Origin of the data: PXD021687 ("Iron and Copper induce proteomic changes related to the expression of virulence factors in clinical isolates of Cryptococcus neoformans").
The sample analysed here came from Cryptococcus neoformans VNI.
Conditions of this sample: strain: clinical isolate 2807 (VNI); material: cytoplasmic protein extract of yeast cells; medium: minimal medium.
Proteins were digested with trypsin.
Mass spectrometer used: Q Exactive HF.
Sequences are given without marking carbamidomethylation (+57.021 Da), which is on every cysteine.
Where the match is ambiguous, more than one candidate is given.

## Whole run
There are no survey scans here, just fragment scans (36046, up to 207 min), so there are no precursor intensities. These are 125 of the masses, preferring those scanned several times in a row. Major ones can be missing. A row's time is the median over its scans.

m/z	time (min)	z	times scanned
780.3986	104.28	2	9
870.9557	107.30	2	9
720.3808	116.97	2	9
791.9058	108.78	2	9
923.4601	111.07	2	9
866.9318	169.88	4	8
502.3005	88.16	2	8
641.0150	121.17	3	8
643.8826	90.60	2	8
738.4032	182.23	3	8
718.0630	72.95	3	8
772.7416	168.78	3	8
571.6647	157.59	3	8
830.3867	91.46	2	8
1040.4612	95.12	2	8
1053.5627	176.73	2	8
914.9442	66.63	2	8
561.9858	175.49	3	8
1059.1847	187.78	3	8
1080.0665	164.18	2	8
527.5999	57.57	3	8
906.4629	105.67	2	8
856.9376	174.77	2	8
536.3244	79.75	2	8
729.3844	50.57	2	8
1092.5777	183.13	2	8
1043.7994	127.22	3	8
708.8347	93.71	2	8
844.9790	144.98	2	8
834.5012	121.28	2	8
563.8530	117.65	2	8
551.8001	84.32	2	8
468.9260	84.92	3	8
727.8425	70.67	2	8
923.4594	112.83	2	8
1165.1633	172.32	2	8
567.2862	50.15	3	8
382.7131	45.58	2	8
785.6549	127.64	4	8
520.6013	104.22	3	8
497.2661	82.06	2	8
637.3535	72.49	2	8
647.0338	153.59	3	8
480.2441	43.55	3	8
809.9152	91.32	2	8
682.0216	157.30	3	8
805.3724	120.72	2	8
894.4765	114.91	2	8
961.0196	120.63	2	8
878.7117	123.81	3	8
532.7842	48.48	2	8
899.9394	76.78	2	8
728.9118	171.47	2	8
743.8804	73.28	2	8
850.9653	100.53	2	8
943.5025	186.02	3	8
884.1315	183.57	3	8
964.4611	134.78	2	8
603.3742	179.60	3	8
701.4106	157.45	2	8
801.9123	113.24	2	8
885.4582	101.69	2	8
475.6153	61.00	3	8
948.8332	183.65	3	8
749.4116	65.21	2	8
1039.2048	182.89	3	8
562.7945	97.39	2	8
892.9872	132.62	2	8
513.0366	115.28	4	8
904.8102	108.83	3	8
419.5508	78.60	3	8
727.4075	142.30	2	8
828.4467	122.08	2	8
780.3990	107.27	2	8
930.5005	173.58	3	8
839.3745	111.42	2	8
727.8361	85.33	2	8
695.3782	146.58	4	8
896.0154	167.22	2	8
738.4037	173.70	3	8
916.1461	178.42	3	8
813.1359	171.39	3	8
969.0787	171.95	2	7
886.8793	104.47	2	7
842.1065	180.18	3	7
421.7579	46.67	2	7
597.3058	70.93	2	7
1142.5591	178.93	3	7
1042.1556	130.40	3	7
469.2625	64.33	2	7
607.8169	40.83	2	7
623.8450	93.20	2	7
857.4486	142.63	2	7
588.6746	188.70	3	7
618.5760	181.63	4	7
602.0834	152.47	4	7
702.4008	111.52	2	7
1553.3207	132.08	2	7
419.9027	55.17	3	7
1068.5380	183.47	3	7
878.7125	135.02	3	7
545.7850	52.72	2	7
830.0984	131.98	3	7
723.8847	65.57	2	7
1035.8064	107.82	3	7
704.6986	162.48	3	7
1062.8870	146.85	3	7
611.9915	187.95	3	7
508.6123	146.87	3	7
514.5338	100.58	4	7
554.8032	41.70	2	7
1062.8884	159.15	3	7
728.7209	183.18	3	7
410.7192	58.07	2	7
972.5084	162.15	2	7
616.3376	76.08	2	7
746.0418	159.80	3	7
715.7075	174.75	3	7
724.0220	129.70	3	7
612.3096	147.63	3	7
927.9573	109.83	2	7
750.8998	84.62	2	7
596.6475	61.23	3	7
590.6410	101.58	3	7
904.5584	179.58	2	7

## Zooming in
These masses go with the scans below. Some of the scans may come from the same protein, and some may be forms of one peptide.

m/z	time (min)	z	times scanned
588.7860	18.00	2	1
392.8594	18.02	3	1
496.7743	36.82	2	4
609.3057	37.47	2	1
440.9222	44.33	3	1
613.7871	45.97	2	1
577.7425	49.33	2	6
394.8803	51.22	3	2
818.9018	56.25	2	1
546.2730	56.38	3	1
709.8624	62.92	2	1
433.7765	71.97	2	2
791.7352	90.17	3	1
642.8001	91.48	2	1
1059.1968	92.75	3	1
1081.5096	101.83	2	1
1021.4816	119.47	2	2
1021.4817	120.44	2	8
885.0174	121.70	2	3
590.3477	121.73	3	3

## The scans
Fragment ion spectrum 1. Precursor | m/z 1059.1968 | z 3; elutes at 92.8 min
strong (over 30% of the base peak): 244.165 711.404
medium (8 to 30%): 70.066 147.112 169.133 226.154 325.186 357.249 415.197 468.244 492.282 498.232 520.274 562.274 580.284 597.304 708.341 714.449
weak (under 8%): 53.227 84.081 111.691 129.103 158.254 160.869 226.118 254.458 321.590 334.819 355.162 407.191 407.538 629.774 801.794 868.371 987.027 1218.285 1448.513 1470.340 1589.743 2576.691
Assignments: y1 +K = 147.112 | y2 +P = 244.165 | y3 +I = 357.249 | y6 +PQE = 711.404 | b6 = 580.284 | b7 +Q = 708.341 | b8 +C = 868.371 | y1-H2O = 129.103 | y2-H2O = 226.154 | b6-H2O = 562.274 | internal-QP = 226.118 | internal-PVQ = 325.186 | internal-PQE = 355.162 | internal-PGPY = 415.197 | internal-ELPQ = 468.244 | immonium P = 70.066 | immonium K-NH3 = 84.081
Peptide: HANASVQCPVQPGPYTVSETVELPQEIPK
Assignment confidence: probable, 90%
From: Phosphatidylglycerol/phosphatidylinositol transfer protein (CNAG_07442, J9VR40)

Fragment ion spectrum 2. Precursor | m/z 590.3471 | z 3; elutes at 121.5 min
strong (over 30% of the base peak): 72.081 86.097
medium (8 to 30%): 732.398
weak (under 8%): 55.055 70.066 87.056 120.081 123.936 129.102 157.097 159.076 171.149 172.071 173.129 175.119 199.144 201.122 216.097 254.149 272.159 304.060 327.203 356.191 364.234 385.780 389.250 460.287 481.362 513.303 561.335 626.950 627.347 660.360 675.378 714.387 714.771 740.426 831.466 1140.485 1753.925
Assignments: y1 +R = 175.119 | y3 +LT = 389.250 | y4 +A = 460.287 | y5 +T = 561.335 | y6 +N = 675.378 | y7 +G = 732.398 | y8 +V = 831.466 | b2 +AS = 159.076 | b3 +L = 272.159 | b5 +LQ = 513.303 | b6 +N = 627.347 | b7 +I = 740.426 | y7-H2O = 714.387 | b3-H2O = 254.149 | internal-VG-CO = 129.102 | internal-VG = 157.097 | internal-VV-CO = 171.149 | internal-GN = 172.071 | internal-SL-CO = 173.129 | internal-VV = 199.144 | internal-SL = 201.122 | internal-NT = 216.097 | internal-NIV = 327.203 | internal-LQN = 356.191 | immonium V = 72.081 | immonium L/I = 86.097 | immonium N = 87.056
Peptide: ASLLQNIVVVGNTALTR
Assignment confidence: confident, 99%
From: 53 kDa brg1-associated factor b (CNAG_04048, J9VHA2)

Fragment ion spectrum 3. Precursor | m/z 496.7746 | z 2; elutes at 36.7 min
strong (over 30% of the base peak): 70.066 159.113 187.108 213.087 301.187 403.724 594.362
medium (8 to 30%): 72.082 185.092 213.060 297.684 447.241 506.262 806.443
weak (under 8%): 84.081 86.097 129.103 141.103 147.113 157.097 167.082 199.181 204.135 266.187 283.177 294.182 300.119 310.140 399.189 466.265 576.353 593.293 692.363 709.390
Assignments: y1 +K = 147.113 | y2 +G = 204.135 | y3 +P = 301.187 | y6 +PPV = 594.362 | y6^2 = 297.684 | y7 +D = 709.390 | y8 +P = 806.443 | y8^2 = 403.724 | y9^2 +S = 447.241 | b2 +VS = 187.108 | b4 +PD = 399.189 | b6 +PP = 593.293 | b7 +V = 692.363 | y1-H2O = 129.103 | y3-H2O = 283.177 | a2 = 159.113 | internal-SP-CO = 157.097 | internal-SP-H2O = 167.082 | internal-SP = 185.092 | internal-PD = 213.087 | internal-PPV = 294.182 | internal-SPD = 300.119 | internal-PDP = 310.140 | internal-PDPPV = 506.262 | immonium P = 70.066 | immonium V = 72.082 | immonium K-NH3 = 84.081
Peptide: VSPDPPVPGK
Assignment confidence: confident, 99%
From: Phosphatidylglycerol/phosphatidylinositol transfer protein (CNAG_07442, J9VR40)

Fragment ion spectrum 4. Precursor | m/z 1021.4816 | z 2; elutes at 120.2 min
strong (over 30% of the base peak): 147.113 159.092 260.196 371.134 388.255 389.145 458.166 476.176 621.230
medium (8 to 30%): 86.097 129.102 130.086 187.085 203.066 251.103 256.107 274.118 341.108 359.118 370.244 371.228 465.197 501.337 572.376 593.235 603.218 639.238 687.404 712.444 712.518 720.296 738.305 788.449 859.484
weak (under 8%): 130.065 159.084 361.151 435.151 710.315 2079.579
Assignments: y1 +K = 147.113 | y2 +L = 260.196 | y3 +Q = 388.255 | y4 +I = 501.337 | y5 +A = 572.376 | y6 +D = 687.404 | y7 +T = 788.449 | y8 +A = 859.484 | b2 +DS = 203.066 | b3 +W = 389.145 | b4 +S = 476.176 | b5 +Y = 639.238 | b6 +V = 738.305 | y1-H2O = 129.102 | y1-NH3 = 130.086 | y3-H2O = 370.244 | y3-NH3 = 371.228 | b3-H2O = 371.134 | b4-H2O = 458.166 | b5-H2O = 621.230 | b6-H2O = 720.296 | a3 = 361.151 | a6 = 710.315 | internal-SY = 251.103 | internal-SW-H2O = 256.107 | internal-SW = 274.118 | internal-SYVD = 465.197 | immonium L/I = 86.097 | immonium W = 159.092
Peptide: DSWSYVDCGLATDAIQLK
Assignment confidence: confident, 99%
From: Phosphatidylglycerol/phosphatidylinositol transfer protein (CNAG_07442, J9VR40)

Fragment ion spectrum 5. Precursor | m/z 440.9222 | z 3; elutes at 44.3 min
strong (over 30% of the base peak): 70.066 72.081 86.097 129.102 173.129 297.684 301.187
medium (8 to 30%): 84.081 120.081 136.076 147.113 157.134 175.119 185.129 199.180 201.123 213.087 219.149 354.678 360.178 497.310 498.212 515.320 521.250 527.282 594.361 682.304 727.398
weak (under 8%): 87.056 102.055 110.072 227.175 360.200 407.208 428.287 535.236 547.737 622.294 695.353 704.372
Compared with scan 3, this peptide measures about 328.21 Da heavier. The peaks in common include scan 3's y1, y3, y6 and y6^2. Moved by the same mass: scan 3's b2 to 515.320 (b5 here), b4 to 727.398 (b7 here).
Assignments: y1 +K = 147.113 | y3 +PG = 301.187 | y5 +PV = 497.310 | y6 +P = 594.361 | y6^2 = 297.684 | b2 +SI = 201.123 | b4 +KV = 428.287 | b5 +S = 515.320 | b7 +PD = 727.398 | y1-H2O = 129.102 | a2 = 173.129 | internal-PD = 213.087 | immonium P = 70.066 | immonium V = 72.081 | immonium K-NH3 = 84.081 | immonium L/I = 86.097
Peptide: SIKVSPDPPVPGK
Assignment confidence: confident, 99%
From: Phosphatidylglycerol/phosphatidylinositol transfer protein (CNAG_07442, J9VR40)

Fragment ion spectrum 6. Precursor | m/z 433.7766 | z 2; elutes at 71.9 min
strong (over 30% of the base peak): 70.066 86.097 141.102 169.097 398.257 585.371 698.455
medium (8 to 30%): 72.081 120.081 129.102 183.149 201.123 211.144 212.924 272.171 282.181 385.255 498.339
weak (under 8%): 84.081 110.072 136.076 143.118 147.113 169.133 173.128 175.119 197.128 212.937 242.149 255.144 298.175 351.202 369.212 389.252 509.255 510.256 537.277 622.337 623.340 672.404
Assignments: y1 +R = 175.119 | y2 +P = 272.171 | y3 +L = 385.255 | y4 +L = 498.339 | y5 +S = 585.371 | y6 +L = 698.455 | y7^2 +P = 398.257 | b2 +AP = 169.097 | b3 +L = 282.181 | b4 +S = 369.212 | y2-NH3 = 255.144 | y7-H2O^2 = 389.252 | b4-H2O = 351.202 | a2 = 141.102 | internal-LS-CO = 173.128 | internal-PL-CO = 183.149 | internal-LS = 201.123 | internal-PL = 211.144 | internal-PLS = 298.175 | immonium P = 70.066 | immonium L/I = 86.097
Peptide: APLSLLPR
Assignment confidence: confident, 99%
From: 53 kDa brg1-associated factor b (CNAG_04048, J9VHA2)

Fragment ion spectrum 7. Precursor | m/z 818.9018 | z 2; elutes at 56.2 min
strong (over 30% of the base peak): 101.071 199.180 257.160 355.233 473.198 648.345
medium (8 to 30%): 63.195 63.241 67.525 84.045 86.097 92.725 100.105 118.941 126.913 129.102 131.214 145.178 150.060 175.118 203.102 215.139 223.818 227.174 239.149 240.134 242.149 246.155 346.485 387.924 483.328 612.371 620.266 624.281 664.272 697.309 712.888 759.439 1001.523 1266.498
Assignments: y1 +R = 175.118 | y2 +A = 246.155 | y5 +CEE = 664.272 | b2 +LL = 227.174 | b3 +Q = 355.233 | b4 +K = 483.328 | b5 +E = 612.371 | b6 +F = 759.439 | y11-NH3^2 = 697.309 | a2 = 199.180 | immonium E-H2O = 84.045 | immonium L/I = 86.097 | immonium Q = 101.071
Peptide: LLQKEFDVCEEAR
Assignment confidence: confident, 99%
From: Phosphatidylglycerol/phosphatidylinositol transfer protein (CNAG_07442, J9VR40)

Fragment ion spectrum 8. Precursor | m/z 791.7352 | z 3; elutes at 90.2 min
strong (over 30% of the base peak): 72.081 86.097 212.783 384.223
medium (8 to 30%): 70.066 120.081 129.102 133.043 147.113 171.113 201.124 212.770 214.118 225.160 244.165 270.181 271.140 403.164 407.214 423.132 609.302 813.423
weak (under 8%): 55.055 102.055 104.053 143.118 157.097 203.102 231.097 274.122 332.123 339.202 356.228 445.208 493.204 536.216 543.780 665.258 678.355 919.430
Assignments: y1 +K = 147.113 | y2 +P = 244.165 | y7 = 813.423 | y7^2 = 407.214 | b2 +LG = 171.113 | b3 +V = 270.181 | b4 +N = 384.223 | b10^2 = 543.780 | b11^2 +M = 609.302 | y1-H2O = 129.102 | a2 = 143.118 | a4 = 356.228 | internal-GV = 157.097 | internal-TE-CO = 203.102 | internal-VN = 214.118 | internal-TE = 231.097 | internal-GVN = 271.140 | internal-PEEH = 493.204 | immonium P = 70.066 | immonium V = 72.081 | immonium L/I = 86.097 | immonium E = 102.055 | immonium M = 104.053
Peptide: LGVNPEEHPIMITEPAWNTPK
Assignment confidence: probable, 90%
From: 53 kDa brg1-associated factor b (CNAG_04048, J9VHA2)

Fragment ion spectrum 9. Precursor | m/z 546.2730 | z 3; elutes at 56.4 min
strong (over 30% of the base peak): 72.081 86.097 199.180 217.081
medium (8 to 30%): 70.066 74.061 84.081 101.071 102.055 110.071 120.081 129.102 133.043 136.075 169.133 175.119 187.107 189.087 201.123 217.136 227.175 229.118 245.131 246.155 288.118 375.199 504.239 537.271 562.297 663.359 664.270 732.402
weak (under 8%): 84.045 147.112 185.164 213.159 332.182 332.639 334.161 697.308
Same neutral mass as scan 7, at another charge and at about the same time. Shared peaks include scan 7's b2, y1, y2 and y5.
Assignments: y1 +R = 175.119 | y2 +A = 246.155 | y3 +E = 375.199 | y4 +E = 504.239 | y5 +C = 664.270 | y5^2 = 332.639 | b2 +LL = 227.175 | y11-NH3^2 = 697.308 | a2 = 199.180 | immonium V = 72.081 | immonium E-H2O = 84.045 | immonium K-NH3 = 84.081 | immonium L/I = 86.097 | immonium Q = 101.071 | immonium E = 102.055 | immonium F = 120.081 | immonium C(cam) = 133.043
Peptide: LLQKEFDVCEEAR
Assignment confidence: confident, 99%
From: Phosphatidylglycerol/phosphatidylinositol transfer protein (CNAG_07442, J9VR40)

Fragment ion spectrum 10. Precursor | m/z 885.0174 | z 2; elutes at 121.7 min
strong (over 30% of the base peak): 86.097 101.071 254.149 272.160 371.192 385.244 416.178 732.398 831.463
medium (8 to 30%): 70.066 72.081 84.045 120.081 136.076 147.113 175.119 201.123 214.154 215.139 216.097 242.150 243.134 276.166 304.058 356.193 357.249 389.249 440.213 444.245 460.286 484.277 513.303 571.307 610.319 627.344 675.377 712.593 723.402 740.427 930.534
The same neutral mass as scan 2, in a different charge state and at about the same time. The peaks in common include that scan's b6, b7, y1, y3, y4, y6, y7 and y8.
Assignments: y1 +R = 175.119 | y2 +T = 276.166 | y3 +L = 389.249 | y4 +A = 460.286 | y6 +NT = 675.377 | y7 +G = 732.398 | y8 +V = 831.463 | y9 +V = 930.534 | b3 +ASL = 272.160 | b4 +L = 385.244 | b5 +Q = 513.303 | b6 +N = 627.344 | b7 +I = 740.427 | b3-H2O = 254.149 | b6-NH3 = 610.319 | b7-NH3 = 723.402 | a4 = 357.249 | internal-SL = 201.123 | internal-LQ-CO = 214.154 | internal-LT = 215.139 | internal-NT = 216.097 | internal-LQ = 242.150 | internal-LQN = 356.193 | immonium V = 72.081 | immonium Q-NH3 = 84.045 | immonium L/I = 86.097 | immonium Q = 101.071
Peptide: ASLLQNIVVVGNTALTR
Assignment confidence: confident, 99%
From: 53 kDa brg1-associated factor b (CNAG_04048, J9VHA2)

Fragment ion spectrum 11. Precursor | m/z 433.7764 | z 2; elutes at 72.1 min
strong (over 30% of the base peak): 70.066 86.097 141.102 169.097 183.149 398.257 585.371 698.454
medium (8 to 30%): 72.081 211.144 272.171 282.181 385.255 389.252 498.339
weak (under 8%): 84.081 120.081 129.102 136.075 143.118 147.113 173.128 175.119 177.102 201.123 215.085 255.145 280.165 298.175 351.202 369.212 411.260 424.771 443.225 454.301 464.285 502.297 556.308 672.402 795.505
Same precursor as scan 6 and at about the same time. The peaks in common include that scan's b4, y1, y2, y3, y4, y5, y6 and y7^2.
Assignments: y1 +R = 175.119 | y2 +P = 272.171 | y3 +L = 385.255 | y4 +L = 498.339 | y5 +S = 585.371 | y6 +L = 698.454 | y7 +P = 795.505 | y7^2 = 398.257 | b2 +AP = 169.097 | b3 +L = 282.181 | b4 +S = 369.212 | y2-NH3 = 255.145 | y7-H2O^2 = 389.252 | b4-H2O = 351.202 | b5-H2O = 464.285 | a2 = 141.102 | parent-H2O^2 = 424.771 | internal-LS-CO = 173.128 | internal-PL-CO = 183.149 | internal-LS = 201.123 | internal-PL = 211.144 | internal-PLS-H2O = 280.165 | internal-PLS = 298.175 | internal-PLSL = 411.260 | immonium P = 70.066 | immonium L/I = 86.097
Peptide: APLSLLPR
Assignment confidence: confident, 99%
From: 53 kDa brg1-associated factor b (CNAG_04048, J9VHA2)

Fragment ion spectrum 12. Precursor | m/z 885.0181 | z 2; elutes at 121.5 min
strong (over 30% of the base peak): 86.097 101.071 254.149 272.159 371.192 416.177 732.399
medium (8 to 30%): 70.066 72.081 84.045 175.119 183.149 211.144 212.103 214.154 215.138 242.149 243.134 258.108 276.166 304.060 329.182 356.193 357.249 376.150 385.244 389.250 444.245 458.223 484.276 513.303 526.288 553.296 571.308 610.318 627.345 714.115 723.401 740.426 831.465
The same precursor as scan 10 and at about the same time. The peaks in common include that scan's b5, b6, b7, y1, y2, y3, y7 and y8.
Assignments: y1 +R = 175.119 | y2 +T = 276.166 | y3 +L = 389.250 | y7 = 732.399 | y8 +V = 831.465 | b3 +ASL = 272.159 | b4 +L = 385.244 | b5 +Q = 513.303 | b6 +N = 627.345 | b7 +I = 740.426 | b3-H2O = 254.149 | b6-NH3 = 610.318 | b7-NH3 = 723.401 | a4 = 357.249 | internal-LQ-CO = 214.154 | internal-LT = 215.138 | internal-LQ = 242.149 | internal-LQN = 356.193 | immonium V = 72.081 | immonium Q-NH3 = 84.045 | immonium L/I = 86.097 | immonium Q = 101.071
Peptide: ASLLQNIVVVGNTALTR
Assignment confidence: confident, 99%
From: 53 kDa brg1-associated factor b (CNAG_04048, J9VHA2)

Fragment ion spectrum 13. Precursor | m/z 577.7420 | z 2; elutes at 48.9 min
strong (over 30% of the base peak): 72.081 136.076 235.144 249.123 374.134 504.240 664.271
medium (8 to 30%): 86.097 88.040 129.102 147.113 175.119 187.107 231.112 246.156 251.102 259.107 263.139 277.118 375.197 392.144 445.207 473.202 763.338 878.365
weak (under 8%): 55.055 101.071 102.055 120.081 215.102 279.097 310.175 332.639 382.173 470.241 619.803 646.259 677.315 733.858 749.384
Against scan 7, the neutral mass is about 482.32 Da lighter. The peaks in common include that scan's y1, y2 and y5. Shifted by that mass: scan 7's b6 to 277.118 (b2 here).
Assignments: y1 +R = 175.119 | y2 +A = 246.156 | y3 +E = 375.197 | y4 +E = 504.240 | y5 +C = 664.271 | y5^2 = 332.639 | y6 +V = 763.338 | y6^2 = 382.173 | y7 +D = 878.365 | b2 +EF = 277.118 | b3 +D = 392.144 | y5-H2O = 646.259 | b2-H2O = 259.107 | b3-H2O = 374.134 | b4-H2O = 473.202 | a1 = 102.055 | a2 = 249.123 | internal-DV-CO = 187.107 | internal-DV = 215.102 | immonium V = 72.081 | immonium D = 88.040 | immonium F = 120.081
Peptide: EFDVCEEAR
Assignment confidence: confident, 99%
From: Phosphatidylglycerol/phosphatidylinositol transfer protein (CNAG_07442, J9VR40)

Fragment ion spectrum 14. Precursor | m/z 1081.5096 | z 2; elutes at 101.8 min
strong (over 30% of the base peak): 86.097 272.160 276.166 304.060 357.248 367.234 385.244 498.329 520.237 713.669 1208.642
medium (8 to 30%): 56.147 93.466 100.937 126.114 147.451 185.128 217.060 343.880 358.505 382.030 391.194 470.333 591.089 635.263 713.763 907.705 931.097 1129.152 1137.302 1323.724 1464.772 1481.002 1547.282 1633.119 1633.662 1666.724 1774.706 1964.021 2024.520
Assignments: y2 +TR = 276.166 | y3 +D = 391.194 | y4 +E = 520.237 | y5 +D = 635.263 | b2 +AL = 185.128 | b3 +S = 272.160 | b4 +L = 385.244 | b5 +I = 498.329 | b4-H2O = 367.234 | a4 = 357.248 | a5 = 470.333 | immonium L/I = 86.097
Peptide: ALSLITDNLNEDDLDEDTR
Assignment confidence: probable, 90%
From: Casein kinase II subunit beta (CNAG_02310, J9VM18)

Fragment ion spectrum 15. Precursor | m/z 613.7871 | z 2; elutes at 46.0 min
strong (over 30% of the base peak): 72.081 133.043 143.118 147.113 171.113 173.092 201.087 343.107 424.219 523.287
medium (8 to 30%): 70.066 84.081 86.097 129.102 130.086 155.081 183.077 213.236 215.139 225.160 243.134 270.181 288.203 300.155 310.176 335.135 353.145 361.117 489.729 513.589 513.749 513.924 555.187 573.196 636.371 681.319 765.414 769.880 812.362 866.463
Assignments: y1 +K = 147.113 | y2 +Y = 310.176 | y3 +N = 424.219 | y4 +V = 523.287 | y5 +I = 636.371 | y6 +E = 765.414 | y7 +T = 866.463 | y8^2 +C = 513.749 | b2 +EA = 201.087 | b3 +C = 361.117 | y1-H2O = 129.102 | y1-NH3 = 130.086 | b2-H2O = 183.077 | b3-H2O = 343.107 | b5-H2O = 573.196 | a2 = 173.092 | internal-EI-CO = 215.139 | internal-EI = 243.134 | immonium V = 72.081 | immonium K-NH3 = 84.081 | immonium L/I = 86.097 | immonium C(cam) = 133.043
Peptide: EACTEIVNYK
Assignment confidence: confident, 99%
From: 53 kDa brg1-associated factor b (CNAG_04048, J9VHA2)

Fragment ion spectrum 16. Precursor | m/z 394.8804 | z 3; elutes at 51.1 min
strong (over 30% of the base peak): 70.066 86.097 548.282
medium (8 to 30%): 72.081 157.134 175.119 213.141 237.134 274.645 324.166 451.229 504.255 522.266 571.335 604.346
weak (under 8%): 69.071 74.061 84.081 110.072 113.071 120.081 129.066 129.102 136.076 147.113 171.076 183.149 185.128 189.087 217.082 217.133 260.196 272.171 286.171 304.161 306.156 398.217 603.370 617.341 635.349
Assignments: y1 +R = 175.119 | y2 +E = 304.161 | y3 +F = 451.229 | y4 +P = 548.282 | y4^2 = 274.645 | b2 +VH = 237.134 | b3 +S = 324.166 | b5 +PT = 522.266 | b6 +I = 635.349 | b3-H2O = 306.156 | b5-H2O = 504.255 | b6-H2O = 617.341 | immonium P = 70.066 | immonium V = 72.081 | immonium T = 74.061 | immonium L/I = 86.097 | immonium H = 110.072 | immonium F = 120.081
Peptide: VHSPTIPFER
Assignment confidence: confident, 99%
From: 53 kDa brg1-associated factor b (CNAG_04048, J9VHA2)

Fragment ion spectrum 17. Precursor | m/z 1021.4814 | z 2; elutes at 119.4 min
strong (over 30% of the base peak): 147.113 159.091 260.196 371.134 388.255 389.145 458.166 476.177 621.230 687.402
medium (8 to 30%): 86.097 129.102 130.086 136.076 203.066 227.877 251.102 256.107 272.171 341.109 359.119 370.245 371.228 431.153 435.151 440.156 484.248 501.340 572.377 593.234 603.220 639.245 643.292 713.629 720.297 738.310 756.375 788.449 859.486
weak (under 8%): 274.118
Same precursor as scan 4. Shared peaks include scan 4's y1, y2, y3, y4, y5, y6, y7 and y8.
Assignments: y1 +K = 147.113 | y2 +L = 260.196 | y3 +Q = 388.255 | y4 +I = 501.340 | y5 +A = 572.377 | y6 +D = 687.402 | y7 +T = 788.449 | y8 +A = 859.486 | b2 +DS = 203.066 | b3 +W = 389.145 | b4 +S = 476.177 | b5 +Y = 639.245 | b6 +V = 738.310 | y1-H2O = 129.102 | y1-NH3 = 130.086 | y3-H2O = 370.245 | y3-NH3 = 371.228 | b3-H2O = 371.134 | b4-H2O = 458.166 | b5-H2O = 621.230 | b6-H2O = 720.297 | internal-SY = 251.102 | internal-SW-H2O = 256.107 | internal-SW = 274.118 | immonium L/I = 86.097 | immonium Y = 136.076 | immonium W = 159.091
Peptide: DSWSYVDCGLATDAIQLK
Assignment confidence: confident, 99%
From: Phosphatidylglycerol/phosphatidylinositol transfer protein (CNAG_07442, J9VR40)

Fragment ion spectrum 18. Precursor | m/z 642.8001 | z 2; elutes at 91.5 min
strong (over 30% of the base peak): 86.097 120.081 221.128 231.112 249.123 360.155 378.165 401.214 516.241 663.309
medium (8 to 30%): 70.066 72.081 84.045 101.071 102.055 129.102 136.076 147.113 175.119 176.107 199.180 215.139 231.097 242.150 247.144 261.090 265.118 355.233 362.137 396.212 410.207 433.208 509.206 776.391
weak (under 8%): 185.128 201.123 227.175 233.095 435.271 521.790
Assignments: y1 +R = 175.119 | y3 +PE = 401.214 | y4 +D = 516.241 | y5 +F = 663.309 | y6 +L = 776.391 | b2 +FT = 249.123 | b3 +E = 378.165 | b4 +M = 509.206 | b2-H2O = 231.112 | b3-H2O = 360.155 | a2 = 221.128 | internal-TE = 231.097 | internal-EM-CO = 233.095 | internal-EM = 261.090 | internal-TEM = 362.137 | immonium P = 70.066 | immonium E-H2O = 84.045 | immonium L/I = 86.097 | immonium E = 102.055 | immonium F = 120.081
Peptide: FTEMLFDPER
Assignment confidence: confident, 99%
From: 53 kDa brg1-associated factor b (CNAG_04048, J9VHA2)

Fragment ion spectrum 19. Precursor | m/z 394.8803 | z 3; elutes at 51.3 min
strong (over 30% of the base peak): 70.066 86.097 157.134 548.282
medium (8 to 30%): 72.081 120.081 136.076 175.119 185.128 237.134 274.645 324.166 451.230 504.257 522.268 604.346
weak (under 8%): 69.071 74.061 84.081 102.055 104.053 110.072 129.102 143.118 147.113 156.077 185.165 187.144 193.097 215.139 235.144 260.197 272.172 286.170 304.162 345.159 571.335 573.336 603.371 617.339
Same precursor as scan 16 and at about the same time. Shared peaks include scan 16's b2, b3, b5, y1, y2, y3, y4 and y4^2.
Assignments: y1 +R = 175.119 | y2 +E = 304.162 | y3 +F = 451.230 | y4 +P = 548.282 | y4^2 = 274.645 | b2 +VH = 237.134 | b3 +S = 324.166 | b5 +PT = 522.268 | b5-H2O = 504.257 | b6-H2O = 617.339 | internal-TI-CO = 187.144 | internal-TI = 215.139 | immonium P = 70.066 | immonium V = 72.081 | immonium T = 74.061 | immonium L/I = 86.097 | immonium E = 102.055 | immonium H = 110.072 | immonium F = 120.081
Peptide: VHSPTIPFER
Assignment confidence: confident, 99%
From: 53 kDa brg1-associated factor b (CNAG_04048, J9VHA2)

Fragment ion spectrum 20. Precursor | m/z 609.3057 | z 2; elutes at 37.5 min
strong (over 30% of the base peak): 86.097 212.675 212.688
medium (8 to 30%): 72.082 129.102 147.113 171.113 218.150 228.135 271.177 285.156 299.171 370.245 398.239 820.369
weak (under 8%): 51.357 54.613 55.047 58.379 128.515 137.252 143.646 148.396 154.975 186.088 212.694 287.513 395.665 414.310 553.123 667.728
Assignments: y1 +K = 147.113 | y2 +A = 218.150 | y8 = 820.369 | b2 +LG = 171.113 | b3 +G = 228.135 | b4 +A = 299.171 | b5 +V = 398.239 | y1-H2O = 129.102 | y4-H2O = 370.245 | a4 = 271.177 | internal-GGA = 186.088 | internal-GGAV = 285.156 | immonium V = 72.082 | immonium L/I = 86.097
Peptide: LGGAVDDSDAVAK
Assignment confidence: confident, 99%
From: DNA-binding protein (CNAG_04530, J9VX98)

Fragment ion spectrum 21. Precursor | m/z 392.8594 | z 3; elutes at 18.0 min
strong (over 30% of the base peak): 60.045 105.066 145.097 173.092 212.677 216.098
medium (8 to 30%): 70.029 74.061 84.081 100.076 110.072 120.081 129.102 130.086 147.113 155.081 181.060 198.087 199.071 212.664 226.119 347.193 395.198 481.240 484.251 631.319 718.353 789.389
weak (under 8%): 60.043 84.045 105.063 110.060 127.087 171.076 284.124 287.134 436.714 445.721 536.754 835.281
Assignments: y1 +K = 147.113 | y1^2 = 74.061 | y3 +AE = 347.193 | y4 +H = 484.251 | y5 +F = 631.319 | y6 +S = 718.353 | y7 +A = 789.389 | y7^2 = 395.198 | y8^2 +T = 445.721 | y9^2 +A = 481.240 | b2 +SQ = 216.098 | b3 +A = 287.134 | y1-H2O = 129.102 | y1-NH3 = 130.086 | y8-H2O^2 = 436.714 | y10-NH3^2 = 536.754 | b2-H2O = 198.087 | b2-NH3 = 199.071 | a1 = 60.045 | internal-AT-CO = 145.097 | internal-AT-H2O = 155.081 | internal-AT = 173.092 | immonium E-H2O = 84.045 | immonium K-NH3 = 84.081 | immonium H = 110.072 | immonium F = 120.081
Peptide: SQATASFHAEK
Assignment confidence: confident, 99%
From: DNA-binding protein (CNAG_04530, J9VX98)

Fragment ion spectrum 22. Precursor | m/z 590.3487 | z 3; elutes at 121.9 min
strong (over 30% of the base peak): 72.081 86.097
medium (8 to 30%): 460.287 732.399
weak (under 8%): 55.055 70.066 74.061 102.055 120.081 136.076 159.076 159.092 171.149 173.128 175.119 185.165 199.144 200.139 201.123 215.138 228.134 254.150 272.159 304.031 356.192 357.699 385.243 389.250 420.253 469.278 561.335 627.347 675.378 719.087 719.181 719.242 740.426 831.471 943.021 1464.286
Same neutral mass as scan 12, in a different charge state and at about the same time. The peaks in common include scan 12's b3, b4, b6, b7, y1, y3, y7 and y8.
Assignments: y1 +R = 175.119 | y3 +LT = 389.250 | y4 +A = 460.287 | y5 +T = 561.335 | y6 +N = 675.378 | y7 +G = 732.399 | y8 +V = 831.471 | b2 +AS = 159.076 | b3 +L = 272.159 | b4 +L = 385.243 | b6 +QN = 627.347 | b7 +I = 740.426 | y7-H2O^2 = 357.699 | b3-H2O = 254.150 | internal-VV-CO = 171.149 | internal-SL-CO = 173.128 | internal-VV = 199.144 | internal-NI-CO = 200.139 | internal-SL = 201.123 | internal-LT = 215.138 | internal-NI = 228.134 | internal-LQN = 356.192 | internal-LLQN = 469.278 | immonium V = 72.081 | immonium T = 74.061 | immonium L/I = 86.097
Peptide: ASLLQNIVVVGNTALTR
Assignment confidence: confident, 99%
From: 53 kDa brg1-associated factor b (CNAG_04048, J9VHA2)

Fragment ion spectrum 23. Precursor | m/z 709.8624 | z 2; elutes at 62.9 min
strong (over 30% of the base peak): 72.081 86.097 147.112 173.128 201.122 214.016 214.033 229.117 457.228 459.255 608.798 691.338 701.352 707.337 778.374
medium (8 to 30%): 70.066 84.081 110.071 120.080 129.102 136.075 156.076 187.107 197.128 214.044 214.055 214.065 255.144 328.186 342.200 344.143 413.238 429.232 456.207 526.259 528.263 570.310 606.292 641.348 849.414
Assignments: y1 +K = 147.112 | y4 +PSQ = 459.255 | y5 +M(ox) = 606.292 | y6 +T = 707.337 | y7 +A = 778.374 | y8 +A = 849.414 | b2 +LD = 229.117 | b3 +V = 328.186 | b4 +E = 457.228 | b5 +L = 570.310 | b6 +A = 641.348 | y1-H2O = 129.102 | a2 = 201.122 | a4 = 429.232 | parent-NH3^2 = 701.352 | internal-VEL = 342.200 | internal-DVE = 344.143 | internal-VELA = 413.238 | immonium P = 70.066 | immonium V = 72.081 | immonium K-NH3 = 84.081 | immonium L/I = 86.097
Peptide: LDVELAATM(ox)PSQK
Assignment confidence: confident, 99%
From: 53 kDa brg1-associated factor b (CNAG_04048, J9VHA2)

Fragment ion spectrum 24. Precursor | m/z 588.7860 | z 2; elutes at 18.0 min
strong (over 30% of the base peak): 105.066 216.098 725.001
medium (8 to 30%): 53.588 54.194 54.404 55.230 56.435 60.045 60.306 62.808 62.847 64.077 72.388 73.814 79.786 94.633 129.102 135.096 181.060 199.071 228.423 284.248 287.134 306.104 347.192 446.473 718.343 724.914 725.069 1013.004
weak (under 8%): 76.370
The same neutral mass as scan 21, in a different charge state and at about the same time. Recurring here: that scan's b2, b3, y3 and y6.
Assignments: y3 +AEK = 347.192 | y6 +SFH = 718.343 | b2 +SQ = 216.098 | b3 +A = 287.134 | y1-H2O = 129.102 | b2-NH3 = 199.071 | a1 = 60.045
Peptide: SQATASFHAEK
Assignment confidence: probable, 90%
From: DNA-binding protein (CNAG_04530, J9VX98)

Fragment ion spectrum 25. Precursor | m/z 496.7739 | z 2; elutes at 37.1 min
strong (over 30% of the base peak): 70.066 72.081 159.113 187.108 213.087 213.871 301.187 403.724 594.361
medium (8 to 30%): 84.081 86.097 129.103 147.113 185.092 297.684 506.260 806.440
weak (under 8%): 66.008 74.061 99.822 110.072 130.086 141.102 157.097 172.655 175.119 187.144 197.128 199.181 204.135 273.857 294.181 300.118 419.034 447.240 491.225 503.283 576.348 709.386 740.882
Same precursor as scan 3 and at about the same time. The peaks in common include that scan's y2, y3, y6, y6^2, y7, y8, y8^2 and y9^2.
Assignments: y1 +K = 147.113 | y2 +G = 204.135 | y3 +P = 301.187 | y6 +PPV = 594.361 | y6^2 = 297.684 | y7 +D = 709.386 | y8 +P = 806.440 | y8^2 = 403.724 | y9^2 +S = 447.240 | b2 +VS = 187.108 | y1-H2O = 129.103 | y1-NH3 = 130.086 | a2 = 159.113 | internal-SP-CO = 157.097 | internal-SP = 185.092 | internal-PV = 197.128 | internal-PD = 213.087 | internal-PPV = 294.181 | internal-SPD = 300.118 | internal-PDPPV = 506.260 | immonium P = 70.066 | immonium V = 72.081 | immonium K-NH3 = 84.081
Peptide: VSPDPPVPGK
Assignment confidence: confident, 99%
From: Phosphatidylglycerol/phosphatidylinositol transfer protein (CNAG_07442, J9VR40)

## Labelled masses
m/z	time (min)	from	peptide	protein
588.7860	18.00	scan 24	SQATASFHAEK	DNA-binding protein (J9VX98)
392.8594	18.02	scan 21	SQATASFHAEK	DNA-binding protein (J9VX98)
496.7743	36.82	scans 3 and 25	VSPDPPVPGK	Phosphatidylglycerol/phosphatidylinositol transfer protein (J9VR40)
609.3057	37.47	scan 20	LGGAVDDSDAVAK	DNA-binding protein (J9VX98)
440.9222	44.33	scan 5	SIKVSPDPPVPGK	Phosphatidylglycerol/phosphatidylinositol transfer protein (J9VR40)
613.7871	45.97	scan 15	EACTEIVNYK	53 kDa brg1-associated factor b (J9VHA2)
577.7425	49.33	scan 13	EFDVCEEAR	Phosphatidylglycerol/phosphatidylinositol transfer protein (J9VR40)
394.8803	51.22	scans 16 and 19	VHSPTIPFER	53 kDa brg1-associated factor b (J9VHA2)
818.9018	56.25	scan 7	LLQKEFDVCEEAR	Phosphatidylglycerol/phosphatidylinositol transfer protein (J9VR40)
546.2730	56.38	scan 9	LLQKEFDVCEEAR	Phosphatidylglycerol/phosphatidylinositol transfer protein (J9VR40)
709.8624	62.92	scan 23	LDVELAATM(ox)PSQK	53 kDa brg1-associated factor b (J9VHA2)
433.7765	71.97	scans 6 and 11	APLSLLPR	53 kDa brg1-associated factor b (J9VHA2)
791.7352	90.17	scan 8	LGVNPEEHPIMITEPAWNTPK	53 kDa brg1-associated factor b (J9VHA2)
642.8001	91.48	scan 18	FTEMLFDPER	53 kDa brg1-associated factor b (J9VHA2)
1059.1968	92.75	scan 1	HANASVQCPVQPGPYTVSETVELPQEIPK	Phosphatidylglycerol/phosphatidylinositol transfer protein (J9VR40)
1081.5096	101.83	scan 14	ALSLITDNLNEDDLDEDTR	Casein kinase II subunit beta (J9VM18)
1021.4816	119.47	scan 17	DSWSYVDCGLATDAIQLK	Phosphatidylglycerol/phosphatidylinositol transfer protein (J9VR40)
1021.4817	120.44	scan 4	DSWSYVDCGLATDAIQLK	Phosphatidylglycerol/phosphatidylinositol transfer protein (J9VR40)
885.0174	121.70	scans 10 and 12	ASLLQNIVVVGNTALTR	53 kDa brg1-associated factor b (J9VHA2)
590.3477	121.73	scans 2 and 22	ASLLQNIVVVGNTALTR	53 kDa brg1-associated factor b (J9VHA2)

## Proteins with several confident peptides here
- Scans 1, 3, 4, 5, 7, 9, 13, 17 and 25: 6 peptides of Phosphatidylglycerol/phosphatidylinositol transfer protein (CNAG_07442, J9VR40). These scans cover residues 49-79 and 110-151 of its 180 residues.
- Scans 2, 6, 8, 10, 11, 12, 15, 16, 18, 19, 22 and 23: 7 peptides of 53 kDa brg1-associated factor b (CNAG_04048, J9VHA2). These scans cover residues 133-153, 240-247, 293-302, 334-343, 390-406, 412-424 and 427-436 of its 476 residues.
- Scans 20, 21 and 24: 2 peptides of DNA-binding protein (CNAG_04530, J9VX98). These scans cover residues 67-79 and 92-102 of its 325 residues.